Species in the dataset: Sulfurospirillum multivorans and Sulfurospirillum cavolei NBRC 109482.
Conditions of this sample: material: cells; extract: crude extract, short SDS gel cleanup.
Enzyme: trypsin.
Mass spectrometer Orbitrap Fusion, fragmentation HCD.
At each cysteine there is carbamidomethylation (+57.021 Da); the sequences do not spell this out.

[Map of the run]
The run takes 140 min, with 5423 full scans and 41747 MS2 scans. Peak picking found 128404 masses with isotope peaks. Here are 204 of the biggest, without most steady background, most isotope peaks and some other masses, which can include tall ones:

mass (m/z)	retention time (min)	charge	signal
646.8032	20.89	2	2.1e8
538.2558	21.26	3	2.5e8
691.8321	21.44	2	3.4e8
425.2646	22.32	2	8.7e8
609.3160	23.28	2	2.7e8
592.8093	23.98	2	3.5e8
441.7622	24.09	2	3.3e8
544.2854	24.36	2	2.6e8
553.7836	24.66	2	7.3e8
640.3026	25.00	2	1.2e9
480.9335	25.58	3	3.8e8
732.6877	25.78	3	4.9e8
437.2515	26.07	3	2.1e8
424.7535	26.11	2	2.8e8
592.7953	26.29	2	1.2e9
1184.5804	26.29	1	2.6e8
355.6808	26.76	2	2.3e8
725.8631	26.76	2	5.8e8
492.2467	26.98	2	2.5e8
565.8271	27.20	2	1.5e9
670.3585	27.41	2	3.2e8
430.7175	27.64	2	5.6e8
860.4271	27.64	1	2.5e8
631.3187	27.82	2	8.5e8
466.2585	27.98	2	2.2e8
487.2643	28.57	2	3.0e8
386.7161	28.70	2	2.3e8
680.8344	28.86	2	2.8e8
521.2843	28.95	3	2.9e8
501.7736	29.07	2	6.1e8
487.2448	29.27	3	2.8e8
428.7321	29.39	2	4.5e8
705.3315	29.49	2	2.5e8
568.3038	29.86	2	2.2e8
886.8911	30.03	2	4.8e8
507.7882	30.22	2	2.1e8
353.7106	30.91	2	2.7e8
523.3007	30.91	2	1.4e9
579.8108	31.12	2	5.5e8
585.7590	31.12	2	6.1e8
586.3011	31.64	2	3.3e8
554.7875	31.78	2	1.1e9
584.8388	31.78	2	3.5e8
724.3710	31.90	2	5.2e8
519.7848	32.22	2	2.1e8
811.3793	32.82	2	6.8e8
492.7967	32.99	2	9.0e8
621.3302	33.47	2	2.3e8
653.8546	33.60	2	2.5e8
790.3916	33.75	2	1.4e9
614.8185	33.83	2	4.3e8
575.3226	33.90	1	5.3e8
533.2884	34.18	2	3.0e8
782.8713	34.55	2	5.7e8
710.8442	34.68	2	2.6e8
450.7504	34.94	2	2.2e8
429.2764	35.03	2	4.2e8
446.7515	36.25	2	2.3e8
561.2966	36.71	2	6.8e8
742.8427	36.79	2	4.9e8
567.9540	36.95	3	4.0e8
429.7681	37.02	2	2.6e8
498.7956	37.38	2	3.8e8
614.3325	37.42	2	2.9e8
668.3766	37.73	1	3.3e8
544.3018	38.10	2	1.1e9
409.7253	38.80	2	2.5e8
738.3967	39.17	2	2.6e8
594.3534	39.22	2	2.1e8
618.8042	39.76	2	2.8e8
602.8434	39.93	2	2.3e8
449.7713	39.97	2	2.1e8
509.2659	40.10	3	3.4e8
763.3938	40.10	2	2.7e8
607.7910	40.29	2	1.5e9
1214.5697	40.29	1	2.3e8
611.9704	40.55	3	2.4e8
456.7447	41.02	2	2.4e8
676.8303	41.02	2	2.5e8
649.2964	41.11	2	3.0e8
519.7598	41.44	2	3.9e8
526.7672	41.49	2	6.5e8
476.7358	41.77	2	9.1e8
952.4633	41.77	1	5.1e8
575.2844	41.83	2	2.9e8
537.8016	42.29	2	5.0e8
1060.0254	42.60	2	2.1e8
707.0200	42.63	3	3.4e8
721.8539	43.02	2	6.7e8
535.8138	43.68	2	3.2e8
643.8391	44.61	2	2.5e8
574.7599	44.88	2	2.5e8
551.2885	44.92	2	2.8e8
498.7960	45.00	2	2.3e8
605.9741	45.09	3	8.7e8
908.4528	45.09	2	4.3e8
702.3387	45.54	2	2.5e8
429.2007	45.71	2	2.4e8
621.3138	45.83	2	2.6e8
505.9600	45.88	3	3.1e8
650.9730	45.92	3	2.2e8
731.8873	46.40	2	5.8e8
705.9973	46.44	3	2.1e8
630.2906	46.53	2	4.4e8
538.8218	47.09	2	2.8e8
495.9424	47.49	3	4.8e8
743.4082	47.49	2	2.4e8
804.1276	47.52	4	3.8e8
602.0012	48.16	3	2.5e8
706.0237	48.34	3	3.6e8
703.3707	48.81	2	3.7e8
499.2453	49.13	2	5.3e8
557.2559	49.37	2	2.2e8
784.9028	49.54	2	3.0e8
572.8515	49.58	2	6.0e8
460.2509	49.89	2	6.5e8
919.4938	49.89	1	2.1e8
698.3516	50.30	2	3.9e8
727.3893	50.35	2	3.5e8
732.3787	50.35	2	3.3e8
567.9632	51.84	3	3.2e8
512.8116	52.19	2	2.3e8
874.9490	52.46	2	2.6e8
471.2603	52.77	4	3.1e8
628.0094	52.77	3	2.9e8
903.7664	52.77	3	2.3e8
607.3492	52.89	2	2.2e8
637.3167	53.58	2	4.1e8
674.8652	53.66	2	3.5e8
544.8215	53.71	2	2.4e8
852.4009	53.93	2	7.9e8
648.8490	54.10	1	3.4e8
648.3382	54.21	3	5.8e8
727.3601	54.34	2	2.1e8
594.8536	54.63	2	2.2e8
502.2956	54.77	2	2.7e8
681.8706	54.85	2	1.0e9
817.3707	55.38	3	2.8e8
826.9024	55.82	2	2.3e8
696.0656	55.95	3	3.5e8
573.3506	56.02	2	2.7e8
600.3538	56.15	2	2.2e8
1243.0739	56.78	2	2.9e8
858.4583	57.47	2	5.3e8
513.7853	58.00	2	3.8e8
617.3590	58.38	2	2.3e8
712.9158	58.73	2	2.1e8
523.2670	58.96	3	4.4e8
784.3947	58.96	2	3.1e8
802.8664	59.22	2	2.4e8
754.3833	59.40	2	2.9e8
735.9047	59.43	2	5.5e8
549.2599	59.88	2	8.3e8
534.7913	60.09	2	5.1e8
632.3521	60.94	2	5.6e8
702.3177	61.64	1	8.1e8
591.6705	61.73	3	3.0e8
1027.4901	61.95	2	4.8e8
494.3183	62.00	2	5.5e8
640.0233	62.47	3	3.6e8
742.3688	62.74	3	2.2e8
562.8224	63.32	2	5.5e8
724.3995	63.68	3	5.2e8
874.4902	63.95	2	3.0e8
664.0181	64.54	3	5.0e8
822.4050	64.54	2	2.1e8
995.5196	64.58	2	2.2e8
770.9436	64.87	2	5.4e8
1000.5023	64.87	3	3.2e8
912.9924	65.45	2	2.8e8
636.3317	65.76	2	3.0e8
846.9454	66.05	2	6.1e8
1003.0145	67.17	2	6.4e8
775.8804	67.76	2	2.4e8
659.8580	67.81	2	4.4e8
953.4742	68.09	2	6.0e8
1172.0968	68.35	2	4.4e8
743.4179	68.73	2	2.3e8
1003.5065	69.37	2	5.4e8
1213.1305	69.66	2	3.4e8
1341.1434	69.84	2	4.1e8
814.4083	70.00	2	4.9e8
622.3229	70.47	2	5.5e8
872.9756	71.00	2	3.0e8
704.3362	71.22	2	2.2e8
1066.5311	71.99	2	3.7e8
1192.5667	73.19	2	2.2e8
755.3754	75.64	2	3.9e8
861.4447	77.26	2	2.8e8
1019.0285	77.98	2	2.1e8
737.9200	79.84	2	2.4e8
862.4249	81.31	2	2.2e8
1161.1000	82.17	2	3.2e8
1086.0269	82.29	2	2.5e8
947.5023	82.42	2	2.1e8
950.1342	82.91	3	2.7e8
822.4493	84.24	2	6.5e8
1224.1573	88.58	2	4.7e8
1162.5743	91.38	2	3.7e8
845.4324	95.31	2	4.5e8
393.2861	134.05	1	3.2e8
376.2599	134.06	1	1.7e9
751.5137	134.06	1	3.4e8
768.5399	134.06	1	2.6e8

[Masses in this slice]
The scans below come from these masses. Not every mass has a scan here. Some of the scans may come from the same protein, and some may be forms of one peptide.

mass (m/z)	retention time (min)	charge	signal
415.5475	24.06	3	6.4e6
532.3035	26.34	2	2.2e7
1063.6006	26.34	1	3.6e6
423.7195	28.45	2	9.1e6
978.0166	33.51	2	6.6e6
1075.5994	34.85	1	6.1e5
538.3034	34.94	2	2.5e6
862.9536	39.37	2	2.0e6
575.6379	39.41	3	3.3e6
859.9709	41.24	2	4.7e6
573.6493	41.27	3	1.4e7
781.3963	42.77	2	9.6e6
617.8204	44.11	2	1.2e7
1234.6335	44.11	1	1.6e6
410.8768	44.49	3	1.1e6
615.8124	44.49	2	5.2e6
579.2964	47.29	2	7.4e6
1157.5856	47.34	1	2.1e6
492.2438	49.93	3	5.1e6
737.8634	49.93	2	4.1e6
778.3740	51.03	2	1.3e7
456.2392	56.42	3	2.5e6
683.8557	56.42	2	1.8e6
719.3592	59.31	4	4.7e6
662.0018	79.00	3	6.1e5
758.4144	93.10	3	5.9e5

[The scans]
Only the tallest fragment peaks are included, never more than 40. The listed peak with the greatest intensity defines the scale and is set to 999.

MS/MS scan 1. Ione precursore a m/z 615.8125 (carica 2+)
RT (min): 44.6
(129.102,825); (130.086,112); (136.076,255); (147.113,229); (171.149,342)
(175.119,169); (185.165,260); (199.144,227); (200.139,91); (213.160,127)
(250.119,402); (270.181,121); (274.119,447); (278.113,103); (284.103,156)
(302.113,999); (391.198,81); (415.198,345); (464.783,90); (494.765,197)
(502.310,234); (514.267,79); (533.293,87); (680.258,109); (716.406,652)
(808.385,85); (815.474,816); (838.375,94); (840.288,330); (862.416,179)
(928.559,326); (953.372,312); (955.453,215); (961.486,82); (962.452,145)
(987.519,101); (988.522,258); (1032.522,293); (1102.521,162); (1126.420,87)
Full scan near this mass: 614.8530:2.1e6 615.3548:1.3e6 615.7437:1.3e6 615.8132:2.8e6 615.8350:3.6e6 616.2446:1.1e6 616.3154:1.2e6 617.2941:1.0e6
Proposed peptide: KFFNEGDFVK
Confidence in the match: highly likely
What each peak is: y1-H2O+ at 129.102, y1-NH3+ at 130.086, y1+ at 147.113, y7+ at 808.385, b7+ at 838.375, y8+ at 955.453, y9+ at 1102.521
Probably mixed in: DWIVVDAAGKR, charge 2, m/z 615.34; its peaks: y1+ at 175.119, b2+ at 302.113, b3+ at 415.198, y5+ at 502.310, b4+ at 514.267, y7+ at 716.406, y8+ at 815.474, y9+ at 928.559

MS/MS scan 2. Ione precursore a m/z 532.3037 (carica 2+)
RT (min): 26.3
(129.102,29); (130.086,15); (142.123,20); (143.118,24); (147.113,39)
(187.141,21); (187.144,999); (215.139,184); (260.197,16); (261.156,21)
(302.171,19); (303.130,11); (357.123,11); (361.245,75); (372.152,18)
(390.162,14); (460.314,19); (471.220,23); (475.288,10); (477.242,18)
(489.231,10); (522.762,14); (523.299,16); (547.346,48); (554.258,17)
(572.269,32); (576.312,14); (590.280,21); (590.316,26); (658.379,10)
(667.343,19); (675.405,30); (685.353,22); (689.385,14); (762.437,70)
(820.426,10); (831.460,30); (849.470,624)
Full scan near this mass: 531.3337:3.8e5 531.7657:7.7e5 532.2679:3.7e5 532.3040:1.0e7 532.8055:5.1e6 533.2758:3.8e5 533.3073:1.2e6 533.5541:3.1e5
Proposed peptide: TISSQSVTIK
Confidence in the match: almost certain
What each peak is: y1-H2O+ at 129.102, y1-NH3+ at 130.086, y1+ at 147.113, a2+ at 187.144, b2+ at 215.139, y2+ at 260.197, b3+ at 302.171, internal SSQ at 303.130, y3+ at 361.245, internal SSQS at 390.162, y4+ at 460.314, parent-H2O++ at 523.299, y5+ at 547.346, y6-NH3+ at 658.379, y6+ at 675.405, b7-H2O+ at 685.353, y7+ at 762.437, y8-H2O+ at 831.460, y8+ at 849.470
Probably mixed in: QNMVDTINK, charge 2, m/z 531.77; its peaks: y2+ at 261.156, y4+ at 475.288, y5+ at 590.316, y6+ at 689.385, y7+ at 820.426

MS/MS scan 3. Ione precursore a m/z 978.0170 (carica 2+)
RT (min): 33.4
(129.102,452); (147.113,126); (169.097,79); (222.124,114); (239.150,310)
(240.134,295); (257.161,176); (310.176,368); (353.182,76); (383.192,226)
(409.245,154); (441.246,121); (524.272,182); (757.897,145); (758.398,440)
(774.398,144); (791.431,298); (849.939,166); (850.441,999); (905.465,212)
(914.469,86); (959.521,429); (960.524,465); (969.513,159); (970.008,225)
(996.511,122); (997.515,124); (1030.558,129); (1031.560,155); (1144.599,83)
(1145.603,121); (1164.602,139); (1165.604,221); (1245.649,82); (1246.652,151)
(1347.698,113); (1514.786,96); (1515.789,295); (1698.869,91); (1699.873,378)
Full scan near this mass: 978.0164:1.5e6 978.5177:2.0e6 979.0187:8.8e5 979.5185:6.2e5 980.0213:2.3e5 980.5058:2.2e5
Proposed peptide: KQPSPATTNAPAPAVDVYK
Confidence in the match: almost certain
What each peak is: y1-H2O+ at 129.102, y1+ at 147.113, internal PA at 169.097, b2-H2O+ at 239.150, b2-NH3+ at 240.134, b2+ at 257.161, y2+ at 310.176, internal PSPA at 353.182, internal PAVD at 383.192, y3+ at 409.245, b4+ at 441.246, y4+ at 524.272, y15++ at 757.897, y7-NH3+ at 774.398, y7+ at 791.431, y17++ at 849.939, y9+ at 959.521, y9+ M+1 at 960.524, b10+ at 996.511, b10+ M+1 at 997.515, y10+ at 1030.558, y10+ M+1 at 1031.560, y11+ at 1144.599, b12+ at 1164.602, y12+ at 1245.649, y15+ at 1514.786, y17+ at 1698.869

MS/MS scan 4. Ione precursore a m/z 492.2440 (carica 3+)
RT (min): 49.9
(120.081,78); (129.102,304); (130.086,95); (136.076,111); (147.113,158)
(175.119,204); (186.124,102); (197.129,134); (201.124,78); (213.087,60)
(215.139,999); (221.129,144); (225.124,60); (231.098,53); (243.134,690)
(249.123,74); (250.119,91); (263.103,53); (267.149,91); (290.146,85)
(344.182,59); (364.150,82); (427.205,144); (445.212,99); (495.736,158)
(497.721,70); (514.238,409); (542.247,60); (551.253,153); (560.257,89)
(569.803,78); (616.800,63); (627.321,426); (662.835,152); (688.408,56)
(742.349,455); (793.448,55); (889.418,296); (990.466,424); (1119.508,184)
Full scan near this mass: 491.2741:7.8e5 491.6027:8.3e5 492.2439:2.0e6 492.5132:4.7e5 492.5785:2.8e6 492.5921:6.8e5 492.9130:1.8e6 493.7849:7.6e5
Proposed peptide: IEIETFDLSHDR
Confidence in the match: almost certain
What each peak is: immonium F at 120.081, y1+ at 175.119, internal LS at 201.124, internal ET-H2O at 213.087, a2+ at 215.139, internal TF-CO at 221.129, b2-H2O+ at 225.124, internal ET at 231.098, b2+ at 243.134, internal TF at 249.123, internal FD at 263.103, y2+ at 290.146, internal IET at 344.182, internal TFD at 364.150, y3+ at 427.205, y7++ at 445.212, y8++ at 495.736, y4+ at 514.238, y9-H2O++ at 551.253, y9++ at 560.257, y10++ at 616.800, y5+ at 627.321, y6+ at 742.349, y7+ at 889.418, y8+ at 990.466, y9+ at 1119.508

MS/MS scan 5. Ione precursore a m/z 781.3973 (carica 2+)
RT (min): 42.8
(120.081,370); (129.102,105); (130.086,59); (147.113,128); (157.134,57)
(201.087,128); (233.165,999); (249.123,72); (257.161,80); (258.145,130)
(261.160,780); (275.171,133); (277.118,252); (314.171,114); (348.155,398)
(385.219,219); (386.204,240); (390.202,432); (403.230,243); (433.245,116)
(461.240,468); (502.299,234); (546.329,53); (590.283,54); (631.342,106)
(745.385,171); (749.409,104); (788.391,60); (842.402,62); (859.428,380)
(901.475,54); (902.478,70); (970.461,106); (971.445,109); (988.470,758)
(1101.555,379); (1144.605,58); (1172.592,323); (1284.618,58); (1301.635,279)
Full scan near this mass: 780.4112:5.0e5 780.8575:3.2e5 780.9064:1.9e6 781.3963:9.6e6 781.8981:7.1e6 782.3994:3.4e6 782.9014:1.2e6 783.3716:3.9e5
Proposed peptide: IFEAIENNEVQQK
Confidence in the match: almost certain
What each peak is: immonium F at 120.081, y1-H2O+ at 129.102, y1-NH3+ at 130.086, y1+ at 147.113, internal EA at 201.087, a2+ at 233.165, internal FE-CO at 249.123, y2-H2O+ at 257.161, y2-NH3+ at 258.145, b2+ at 261.160, y2+ at 275.171, internal FE at 277.118, internal EAI at 314.171, internal FEA at 348.155, y3-H2O+ at 385.219, y3-NH3+ at 386.204, b3+ at 390.202, y3+ at 403.230, a4+ at 433.245, b4+ at 461.240, y4+ at 502.299, y5+ at 631.342, y6+ at 745.385, y7-NH3+ at 842.402, y7+ at 859.428, y8-H2O+ at 970.461, y8-NH3+ at 971.445, y8+ at 988.470, y9+ at 1101.555, y10+ at 1172.592, y11-NH3+ at 1284.618, y11+ at 1301.635

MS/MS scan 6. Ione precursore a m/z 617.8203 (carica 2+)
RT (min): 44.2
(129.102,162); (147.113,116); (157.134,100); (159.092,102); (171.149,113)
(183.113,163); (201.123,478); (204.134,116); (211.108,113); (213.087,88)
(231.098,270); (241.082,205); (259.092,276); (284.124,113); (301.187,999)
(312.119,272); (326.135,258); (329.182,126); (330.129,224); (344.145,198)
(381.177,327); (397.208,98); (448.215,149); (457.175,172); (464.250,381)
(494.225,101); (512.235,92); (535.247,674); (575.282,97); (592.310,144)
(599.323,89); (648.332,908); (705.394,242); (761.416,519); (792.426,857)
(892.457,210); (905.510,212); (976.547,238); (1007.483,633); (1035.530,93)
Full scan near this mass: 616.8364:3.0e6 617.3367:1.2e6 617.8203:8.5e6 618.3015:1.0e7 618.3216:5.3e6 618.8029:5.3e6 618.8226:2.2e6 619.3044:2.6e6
Proposed peptide: EEALSLQYPGK
Confidence in the match: almost certain
What each peak is: y1-H2O+ at 129.102, y1+ at 147.113, internal LS-H2O at 183.113, internal LS at 201.123, y2+ at 204.134, a2+ at 231.098, b2-H2O+ at 241.082, b2+ at 259.092, y3+ at 301.187, b3-H2O+ at 312.119, internal SLQ at 329.182, b3+ at 330.129, y4+ at 464.250, b5-H2O+ at 512.235, y5-NH3+ at 575.282, y5+ at 592.310, y6+ at 705.394, y7+ at 792.426, y8+ at 905.510, y9+ at 976.547

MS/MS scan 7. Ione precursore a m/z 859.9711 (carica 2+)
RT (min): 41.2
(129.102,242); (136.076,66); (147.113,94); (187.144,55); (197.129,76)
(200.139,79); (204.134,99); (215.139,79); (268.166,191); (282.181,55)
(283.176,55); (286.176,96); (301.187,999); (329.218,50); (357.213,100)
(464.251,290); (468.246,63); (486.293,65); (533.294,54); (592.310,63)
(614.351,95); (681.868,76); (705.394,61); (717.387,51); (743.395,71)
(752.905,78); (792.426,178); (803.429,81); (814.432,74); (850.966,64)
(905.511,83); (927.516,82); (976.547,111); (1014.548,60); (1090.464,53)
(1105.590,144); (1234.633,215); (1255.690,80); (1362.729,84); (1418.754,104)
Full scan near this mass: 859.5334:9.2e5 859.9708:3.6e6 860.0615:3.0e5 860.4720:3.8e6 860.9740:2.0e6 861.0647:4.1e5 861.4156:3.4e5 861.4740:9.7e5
Against scan 6, the neutral mass is about 484.30 Da heavier. Shared peaks include scan 6's y2+, y3+, y4+, y5+, y6+, y7+, y8+ and y9+. Shifted by that mass: scan 6's b2+ to 743.395 (b7+ here), b3+ to 814.432 (b8+ here).
Proposed peptide: ITAAKEEALSLQYPGK
Confidence in the match: almost certain
What each peak is: y1-H2O+ at 129.102, immonium Y at 136.076, y1+ at 147.113, a2+ at 187.144, b2-H2O+ at 197.129, internal AK at 200.139, y2+ at 204.134, b2+ at 215.139, b3-H2O+ at 268.166, y3-H2O+ at 283.176, b3+ at 286.176, y3+ at 301.187, a4+ at 329.218, b4+ at 357.213, y4+ at 464.251, y5+ at 592.310, b6+ at 614.351, y12++ at 681.868, y6+ at 705.394, y13++ at 717.387, b7+ at 743.395, y14++ at 752.905, y7+ at 792.426, y15++ at 803.429, b8+ at 814.432, parent-H2O++ at 850.966, y8+ at 905.511, b9+ at 927.516, y9+ at 976.547, b10+ at 1014.548, y10+ at 1105.590, y11+ at 1234.633, b12+ at 1255.690, y12+ at 1362.729, b13+ at 1418.754

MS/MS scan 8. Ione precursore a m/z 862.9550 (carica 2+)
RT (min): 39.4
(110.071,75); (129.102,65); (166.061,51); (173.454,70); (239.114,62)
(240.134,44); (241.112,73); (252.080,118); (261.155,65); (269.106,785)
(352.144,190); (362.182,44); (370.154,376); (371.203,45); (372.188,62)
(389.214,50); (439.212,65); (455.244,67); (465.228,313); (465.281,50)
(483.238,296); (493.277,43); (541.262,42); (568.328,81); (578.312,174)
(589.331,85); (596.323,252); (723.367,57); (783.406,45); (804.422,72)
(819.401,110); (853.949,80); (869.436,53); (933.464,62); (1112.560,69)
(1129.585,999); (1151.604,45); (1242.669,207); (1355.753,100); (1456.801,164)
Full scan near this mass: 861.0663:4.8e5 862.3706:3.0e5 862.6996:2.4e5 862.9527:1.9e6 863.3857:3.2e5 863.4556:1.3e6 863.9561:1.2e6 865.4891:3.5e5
Proposed peptide: MHTIIPVESQSIQNK
Confidence in the match: almost certain
What each peak is: immonium H at 110.071, y1-H2O+ at 129.102, internal HT at 239.114, a2+ at 241.112, y2+ at 261.155, b2+ at 269.106, b3-H2O+ at 352.144, b3+ at 370.154, y3-H2O+ at 371.203, y3-NH3+ at 372.188, y3+ at 389.214, a4+ at 455.244, b4-H2O+ at 465.228, internal HTII at 465.281, b4+ at 483.238, internal PVESQ at 541.262, a5+ at 568.328, b5-H2O+ at 578.312, y5+ at 589.331, b5+ at 596.323, y7+ at 804.422, parent-H2O++ at 853.949, y8+ at 933.464, y10-NH3+ at 1112.560, y10+ at 1129.585, y11+ at 1242.669, y12+ at 1355.753, y13+ at 1456.801

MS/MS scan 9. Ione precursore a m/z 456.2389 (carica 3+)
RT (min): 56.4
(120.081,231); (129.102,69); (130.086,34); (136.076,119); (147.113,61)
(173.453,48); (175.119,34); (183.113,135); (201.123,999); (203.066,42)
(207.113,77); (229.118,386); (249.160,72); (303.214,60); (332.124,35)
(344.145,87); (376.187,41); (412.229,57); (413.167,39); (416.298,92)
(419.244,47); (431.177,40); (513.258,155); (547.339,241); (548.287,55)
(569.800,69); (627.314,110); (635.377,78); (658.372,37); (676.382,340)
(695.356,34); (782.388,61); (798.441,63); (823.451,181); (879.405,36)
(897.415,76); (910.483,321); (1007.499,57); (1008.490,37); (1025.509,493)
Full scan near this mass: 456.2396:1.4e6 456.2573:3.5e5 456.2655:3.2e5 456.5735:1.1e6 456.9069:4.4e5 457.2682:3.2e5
Proposed peptide: IDIDSFEMLRK
Confidence in the match: almost certain
What each peak is: immonium F at 120.081, y1-H2O+ at 129.102, y1-NH3+ at 130.086, y1+ at 147.113, a2+ at 201.123, internal DS at 203.066, b2+ at 229.118, y2+ at 303.214, internal DID at 344.145, y6++ at 412.229, y3+ at 416.298, internal DIDS at 431.177, y8++ at 513.258, y4+ at 547.339, y9++ at 569.800, y10++ at 627.314, y5-H2O+ at 658.372, y5+ at 676.382, y6+ at 823.451, y7+ at 910.483, y8-H2O+ at 1007.499, y8-NH3+ at 1008.490, y8+ at 1025.509

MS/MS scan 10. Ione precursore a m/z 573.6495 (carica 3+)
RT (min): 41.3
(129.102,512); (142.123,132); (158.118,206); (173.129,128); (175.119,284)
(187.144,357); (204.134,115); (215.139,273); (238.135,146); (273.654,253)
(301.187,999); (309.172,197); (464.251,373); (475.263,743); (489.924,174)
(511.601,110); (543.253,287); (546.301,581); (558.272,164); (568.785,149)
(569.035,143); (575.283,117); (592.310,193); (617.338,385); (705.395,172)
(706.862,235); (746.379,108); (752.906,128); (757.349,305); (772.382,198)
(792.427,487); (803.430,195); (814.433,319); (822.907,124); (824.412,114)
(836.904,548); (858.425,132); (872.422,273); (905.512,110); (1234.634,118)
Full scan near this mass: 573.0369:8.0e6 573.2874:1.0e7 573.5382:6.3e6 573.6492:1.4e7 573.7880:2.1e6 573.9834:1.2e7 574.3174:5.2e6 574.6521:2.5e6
Same neutral mass as scan 7, in a different charge state and at about the same time. Recurring here: that scan's y4+, y5+, y6+, y7+, y8+, y11+, y14++ and y15++.
Proposed peptide: ITAAKEEALSLQYPGK
Confidence in the match: almost certain
What each peak is: y1-H2O+ at 129.102, a2+ at 187.144, y2+ at 204.134, b2+ at 215.139, y3+ at 301.187, y4+ at 464.251, y5-NH3+ at 575.283, y5+ at 592.310, y6+ at 705.395, y14++ at 752.906, y7+ at 792.427, y15++ at 803.430, b8+ at 814.433, y8+ at 905.512, y11+ at 1234.634

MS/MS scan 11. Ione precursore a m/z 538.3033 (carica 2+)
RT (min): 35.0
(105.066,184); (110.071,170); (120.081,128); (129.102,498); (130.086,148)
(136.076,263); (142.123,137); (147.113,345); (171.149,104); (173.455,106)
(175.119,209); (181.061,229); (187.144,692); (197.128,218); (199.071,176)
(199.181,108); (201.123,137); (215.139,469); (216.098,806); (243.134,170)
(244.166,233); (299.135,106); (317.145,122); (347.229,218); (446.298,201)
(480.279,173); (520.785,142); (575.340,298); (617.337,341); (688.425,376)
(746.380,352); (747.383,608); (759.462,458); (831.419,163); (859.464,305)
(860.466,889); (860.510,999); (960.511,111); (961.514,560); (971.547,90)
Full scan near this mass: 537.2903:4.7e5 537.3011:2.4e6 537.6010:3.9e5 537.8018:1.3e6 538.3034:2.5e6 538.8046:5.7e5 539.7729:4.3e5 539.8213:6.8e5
Proposed peptide: SQTAIEVSIK
Confidence in the match: almost certain
What each peak is: y1-H2O+ at 129.102, y1-NH3+ at 130.086, y1+ at 147.113, b2-NH3+ at 199.071, b2+ at 216.098, b3-H2O+ at 299.135, b3+ at 317.145, y3+ at 347.229, y4+ at 446.298, y5+ at 575.340, y6+ at 688.425, y7+ at 759.462, y8+ at 860.510, y9-NH3+ at 971.547

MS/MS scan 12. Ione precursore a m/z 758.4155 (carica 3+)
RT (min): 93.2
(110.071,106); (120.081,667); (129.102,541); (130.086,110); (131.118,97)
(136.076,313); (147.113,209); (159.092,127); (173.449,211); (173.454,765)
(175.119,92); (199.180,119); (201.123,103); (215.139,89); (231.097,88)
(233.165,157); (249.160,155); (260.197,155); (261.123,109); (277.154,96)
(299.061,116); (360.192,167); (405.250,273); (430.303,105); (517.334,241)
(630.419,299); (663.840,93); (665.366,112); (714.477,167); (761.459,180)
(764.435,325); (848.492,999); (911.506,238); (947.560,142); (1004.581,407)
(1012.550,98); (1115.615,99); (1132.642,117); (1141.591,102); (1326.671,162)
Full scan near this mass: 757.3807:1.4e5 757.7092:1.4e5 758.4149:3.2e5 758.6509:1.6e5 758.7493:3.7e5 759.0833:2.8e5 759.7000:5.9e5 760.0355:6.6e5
Proposed peptide: KYLPYVFTEQGVSMLSAVLK
Confidence in the match: almost certain
What each peak is: immonium F at 120.081, y1-H2O+ at 129.102, y1-NH3+ at 130.086, immonium Y at 136.076, y1+ at 147.113, internal LS at 201.123, internal TE at 231.097, internal YL-CO at 249.160, y2+ at 260.197, internal PY at 261.123, internal YL at 277.154, internal PYV at 360.192, b3+ at 405.250, y4+ at 430.303, y5+ at 517.334, y6+ at 630.419, b11++ at 663.840, b5+ at 665.366, y7+ at 761.459, b6+ at 764.435, y8+ at 848.492, b7+ at 911.506, y9+ at 947.560, y10+ at 1004.581, b8+ at 1012.550, y11-NH3+ at 1115.615, y11+ at 1132.642, b9+ at 1141.591, b11+ at 1326.671

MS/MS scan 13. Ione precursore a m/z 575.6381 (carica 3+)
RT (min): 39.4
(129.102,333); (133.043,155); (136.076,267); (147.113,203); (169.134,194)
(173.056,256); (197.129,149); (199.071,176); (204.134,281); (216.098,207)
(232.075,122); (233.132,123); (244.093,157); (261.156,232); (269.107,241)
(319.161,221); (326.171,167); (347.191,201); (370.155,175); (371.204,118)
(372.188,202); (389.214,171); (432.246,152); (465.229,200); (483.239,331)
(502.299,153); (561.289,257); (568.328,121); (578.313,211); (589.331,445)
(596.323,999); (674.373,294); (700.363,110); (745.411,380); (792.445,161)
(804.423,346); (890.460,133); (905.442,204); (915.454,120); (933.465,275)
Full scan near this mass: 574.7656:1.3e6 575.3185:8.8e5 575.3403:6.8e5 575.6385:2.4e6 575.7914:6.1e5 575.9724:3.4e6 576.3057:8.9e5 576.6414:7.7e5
Same neutral mass as scan 8, at another charge and at about the same time. Shared peaks include scan 8's b3+, b4+, b5+, y2+, y3+, y5+, y7+ and y8+.
Proposed peptide: MHTIIPVESQSIQNK
Confidence in the match: almost certain
What each peak is: y1-H2O+ at 129.102, y1+ at 147.113, internal PV-CO at 169.134, internal PV at 197.129, internal SQ at 216.098, y2+ at 261.156, b2+ at 269.107, internal PVE at 326.171, b6++ at 347.191, b3+ at 370.155, y3-H2O+ at 371.204, y3-NH3+ at 372.188, y3+ at 389.214, b4-H2O+ at 465.229, b4+ at 483.239, y4+ at 502.299, a5+ at 568.328, b5-H2O+ at 578.313, y5+ at 589.331, b5+ at 596.323, y6-NH3+ at 700.363, b7+ at 792.445, y7+ at 804.423, y8-H2O+ at 915.454, y8+ at 933.465

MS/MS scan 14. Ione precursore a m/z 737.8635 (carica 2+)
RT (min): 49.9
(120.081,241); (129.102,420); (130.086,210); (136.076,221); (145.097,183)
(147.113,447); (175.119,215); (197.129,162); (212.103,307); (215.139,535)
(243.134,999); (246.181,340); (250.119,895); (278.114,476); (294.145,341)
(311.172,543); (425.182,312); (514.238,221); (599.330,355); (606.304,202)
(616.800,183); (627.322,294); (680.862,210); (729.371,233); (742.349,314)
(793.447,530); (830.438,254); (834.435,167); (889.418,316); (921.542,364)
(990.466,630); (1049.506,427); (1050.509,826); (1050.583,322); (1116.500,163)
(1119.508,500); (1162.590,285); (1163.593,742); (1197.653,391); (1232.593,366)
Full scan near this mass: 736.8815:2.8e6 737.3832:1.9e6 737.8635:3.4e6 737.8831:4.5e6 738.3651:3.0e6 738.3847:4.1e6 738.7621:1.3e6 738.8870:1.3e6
The same neutral mass as scan 4, at another charge and at about the same time. The peaks in common include that scan's y1+, y4+, y5+, y6+, y7+, y8+, y9+ and y10++.
Proposed peptide: IEIETFDLSHDR
Confidence in the match: almost certain
What each peak is: immonium F at 120.081, y1+ at 175.119, a2+ at 215.139, b2+ at 243.134, y4+ at 514.238, y10++ at 616.800, y5+ at 627.322, y6+ at 742.349, y7+ at 889.418, y8+ at 990.466, y9+ at 1119.508, y10+ at 1232.593
Probably mixed in: NYFEKGETFLVK, charge 2, m/z 737.88; its peaks: y1+ at 147.113, y2+ at 246.181, b2+ at 278.114, b3+ at 425.182, y7+ at 793.447, y8+ at 921.542, y9+ at 1050.583, b9+ at 1116.500, y10+ at 1197.653

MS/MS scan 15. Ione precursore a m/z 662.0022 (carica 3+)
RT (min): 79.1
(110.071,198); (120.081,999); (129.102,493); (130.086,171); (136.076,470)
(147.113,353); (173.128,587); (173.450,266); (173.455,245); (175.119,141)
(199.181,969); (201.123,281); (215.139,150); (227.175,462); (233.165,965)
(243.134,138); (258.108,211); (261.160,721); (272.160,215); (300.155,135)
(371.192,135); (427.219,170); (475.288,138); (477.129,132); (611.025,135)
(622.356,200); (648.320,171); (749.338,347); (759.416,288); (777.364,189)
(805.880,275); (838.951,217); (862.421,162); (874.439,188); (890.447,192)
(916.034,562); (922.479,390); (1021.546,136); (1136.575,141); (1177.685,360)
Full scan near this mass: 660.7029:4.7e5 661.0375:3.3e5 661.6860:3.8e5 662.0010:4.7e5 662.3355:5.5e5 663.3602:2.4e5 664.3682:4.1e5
Proposed peptide: FLIIDDMDVYHFGASLK
Confidence in the match: almost certain
What each peak is: immonium H at 110.071, immonium F at 120.081, y1-H2O+ at 129.102, y1-NH3+ at 130.086, immonium Y at 136.076, y1+ at 147.113, internal LI-CO at 199.181, y4-NH3++ at 201.123, internal LI at 227.175, a2+ at 233.165, b2+ at 261.160, internal ASL at 272.160, y5+ at 475.288, internal DDMD at 477.129, y6+ at 622.356, y13++ at 749.338, y7+ at 759.416, y14++ at 805.880, y15++ at 862.421, y8+ at 922.479, y9+ at 1021.546, y10+ at 1136.575

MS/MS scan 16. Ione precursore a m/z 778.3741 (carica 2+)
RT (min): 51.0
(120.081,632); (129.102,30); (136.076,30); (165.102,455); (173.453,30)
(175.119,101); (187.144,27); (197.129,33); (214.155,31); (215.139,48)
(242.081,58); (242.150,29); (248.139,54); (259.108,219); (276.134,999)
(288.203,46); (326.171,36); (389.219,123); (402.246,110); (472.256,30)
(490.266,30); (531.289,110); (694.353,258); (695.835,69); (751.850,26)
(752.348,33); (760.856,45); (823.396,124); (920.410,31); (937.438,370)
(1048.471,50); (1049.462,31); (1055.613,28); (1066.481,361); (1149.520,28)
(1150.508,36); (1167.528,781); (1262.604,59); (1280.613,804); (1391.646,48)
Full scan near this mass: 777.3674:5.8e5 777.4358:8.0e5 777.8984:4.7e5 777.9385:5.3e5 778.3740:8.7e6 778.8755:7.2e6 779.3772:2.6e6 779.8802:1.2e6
Proposed peptide: FQLTENEYENLR
Confidence in the match: almost certain
What each peak is: immonium F at 120.081, immonium Y at 136.076, y1+ at 175.119, internal LT-CO at 187.144, internal LT-H2O at 197.129, internal QL-CO at 214.155, internal LT at 215.139, internal QL at 242.150, a2+ at 248.139, b2-NH3+ at 259.108, b2+ at 276.134, y2+ at 288.203, b3+ at 389.219, y3+ at 402.246, b4-H2O+ at 472.256, b4+ at 490.266, y4+ at 531.289, y5+ at 694.353, y11-H2O++ at 695.835, y6+ at 823.396, y7-NH3+ at 920.410, y7+ at 937.438, y8-H2O+ at 1048.471, y8-NH3+ at 1049.462, y8+ at 1066.481, y9-H2O+ at 1149.520, y9-NH3+ at 1150.508, y9+ at 1167.528, y10-H2O+ at 1262.604, y10+ at 1280.613, y11-NH3+ at 1391.646

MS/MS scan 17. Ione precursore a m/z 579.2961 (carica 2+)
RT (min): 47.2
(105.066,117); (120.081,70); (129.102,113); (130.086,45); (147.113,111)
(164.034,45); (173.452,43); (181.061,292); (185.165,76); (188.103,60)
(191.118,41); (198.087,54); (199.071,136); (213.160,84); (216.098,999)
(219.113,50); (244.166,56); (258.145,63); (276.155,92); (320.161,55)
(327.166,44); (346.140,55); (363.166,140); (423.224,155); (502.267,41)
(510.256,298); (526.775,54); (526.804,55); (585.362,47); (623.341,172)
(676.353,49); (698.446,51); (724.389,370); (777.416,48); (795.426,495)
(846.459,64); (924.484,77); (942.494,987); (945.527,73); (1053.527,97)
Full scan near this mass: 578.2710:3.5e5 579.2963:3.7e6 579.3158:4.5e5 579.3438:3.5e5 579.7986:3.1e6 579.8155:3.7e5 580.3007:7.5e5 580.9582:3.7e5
Proposed peptide: SQFATLSFEK
Confidence in the match: almost certain
What each peak is: immonium F at 120.081, y1-H2O+ at 129.102, y1-NH3+ at 130.086, y1+ at 147.113, a2+ at 188.103, internal FA-CO at 191.118, b2-H2O+ at 198.087, b2-NH3+ at 199.071, b2+ at 216.098, internal FA at 219.113, y2-H2O+ at 258.145, y2+ at 276.155, internal FAT at 320.161, b3-NH3+ at 346.140, b3+ at 363.166, y3+ at 423.224, y4+ at 510.256, y9-H2O++ at 526.775, y5+ at 623.341, y6+ at 724.389, y7-H2O+ at 777.416, y7+ at 795.426, y8-H2O+ at 924.484, y8+ at 942.494, y9-NH3+ at 1053.527

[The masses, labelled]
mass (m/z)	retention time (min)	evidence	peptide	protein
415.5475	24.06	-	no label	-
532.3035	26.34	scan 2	TISSQSVTIK	RND efflux system, periplasmic fusion protein CmeA (A0AA86AM20)
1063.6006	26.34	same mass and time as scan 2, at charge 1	TISSQSVTIK	RND efflux system, periplasmic fusion protein CmeA (A0AA86AM20)
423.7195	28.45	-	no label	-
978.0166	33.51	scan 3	KQPSPATTNAPAPAVDVYK	RND efflux system, periplasmic fusion protein CmeA (A0AA86AM20)
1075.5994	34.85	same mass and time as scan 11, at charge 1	SQTAIEVSIK	KilA-N DNA-binding domain-containing protein (A0AA86AQ37)
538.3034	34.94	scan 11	SQTAIEVSIK	KilA-N DNA-binding domain-containing protein (A0AA86AQ37)
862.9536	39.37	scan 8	MHTIIPVESQSIQNK	KilA-N DNA-binding domain-containing protein (A0AA86AQ37)
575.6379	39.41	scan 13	MHTIIPVESQSIQNK	KilA-N DNA-binding domain-containing protein (A0AA86AQ37)
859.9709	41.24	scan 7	ITAAKEEALSLQYPGK	RND efflux system, periplasmic fusion protein CmeA (A0AA86AM20)
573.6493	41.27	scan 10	ITAAKEEALSLQYPGK	RND efflux system, periplasmic fusion protein CmeA (A0AA86AM20)
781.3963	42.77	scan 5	IFEAIENNEVQQK	KilA-N DNA-binding domain-containing protein (A0AA86AQ37)
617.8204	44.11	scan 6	EEALSLQYPGK	RND efflux system, periplasmic fusion protein CmeA (A0AA86AM20)
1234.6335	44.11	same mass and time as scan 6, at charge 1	EEALSLQYPGK	RND efflux system, periplasmic fusion protein CmeA (A0AA86AM20)
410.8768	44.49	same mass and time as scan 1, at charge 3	KFFNEGDFVK	RND efflux system, periplasmic fusion protein CmeA (A0AA86AM20)
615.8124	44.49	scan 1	KFFNEGDFVK	RND efflux system, periplasmic fusion protein CmeA (A0AA86AM20)
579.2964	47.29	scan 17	SQFATLSFEK	KilA-N DNA-binding domain-containing protein (A0AA86AQ37)
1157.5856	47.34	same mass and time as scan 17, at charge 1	SQFATLSFEK	KilA-N DNA-binding domain-containing protein (A0AA86AQ37)
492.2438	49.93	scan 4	IEIETFDLSHDR	KilA-N DNA-binding domain-containing protein (A0AA86AQ37)
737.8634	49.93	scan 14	IEIETFDLSHDR	KilA-N DNA-binding domain-containing protein (A0AA86AQ37)
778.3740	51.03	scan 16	FQLTENEYENLR	KilA-N DNA-binding domain-containing protein (A0AA86AQ37)
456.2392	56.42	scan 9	IDIDSFEMLRK	KilA-N DNA-binding domain-containing protein (A0AA86AQ37)
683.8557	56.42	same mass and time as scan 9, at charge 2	IDIDSFEMLRK	KilA-N DNA-binding domain-containing protein (A0AA86AQ37)
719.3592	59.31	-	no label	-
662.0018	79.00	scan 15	FLIIDDMDVYHFGASLK	KilA-N DNA-binding domain-containing protein (A0AA86AQ37)
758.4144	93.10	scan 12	KYLPYVFTEQGVSMLSAVLK	KilA-N DNA-binding domain-containing protein (A0AA86AQ37)

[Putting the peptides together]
- Scans 1, 2, 3, 6, 7 and 10: 5 peptides of RND efflux system, periplasmic fusion protein CmeA (SMUL_0829, A0AA86AM20). These scans cover residues 28-72 and 82-91 of its 383 residues.
- Scans 4, 5, 8, 9, 11, 12, 13, 14, 15, 16 and 17: 9 peptides of KilA-N DNA-binding domain-containing protein (SMUL_2561, A0AA86AQ37). These scans cover residues 1-15, 58-79, 86-115, 154-166, 242-270 and 282-292 of its 294 residues.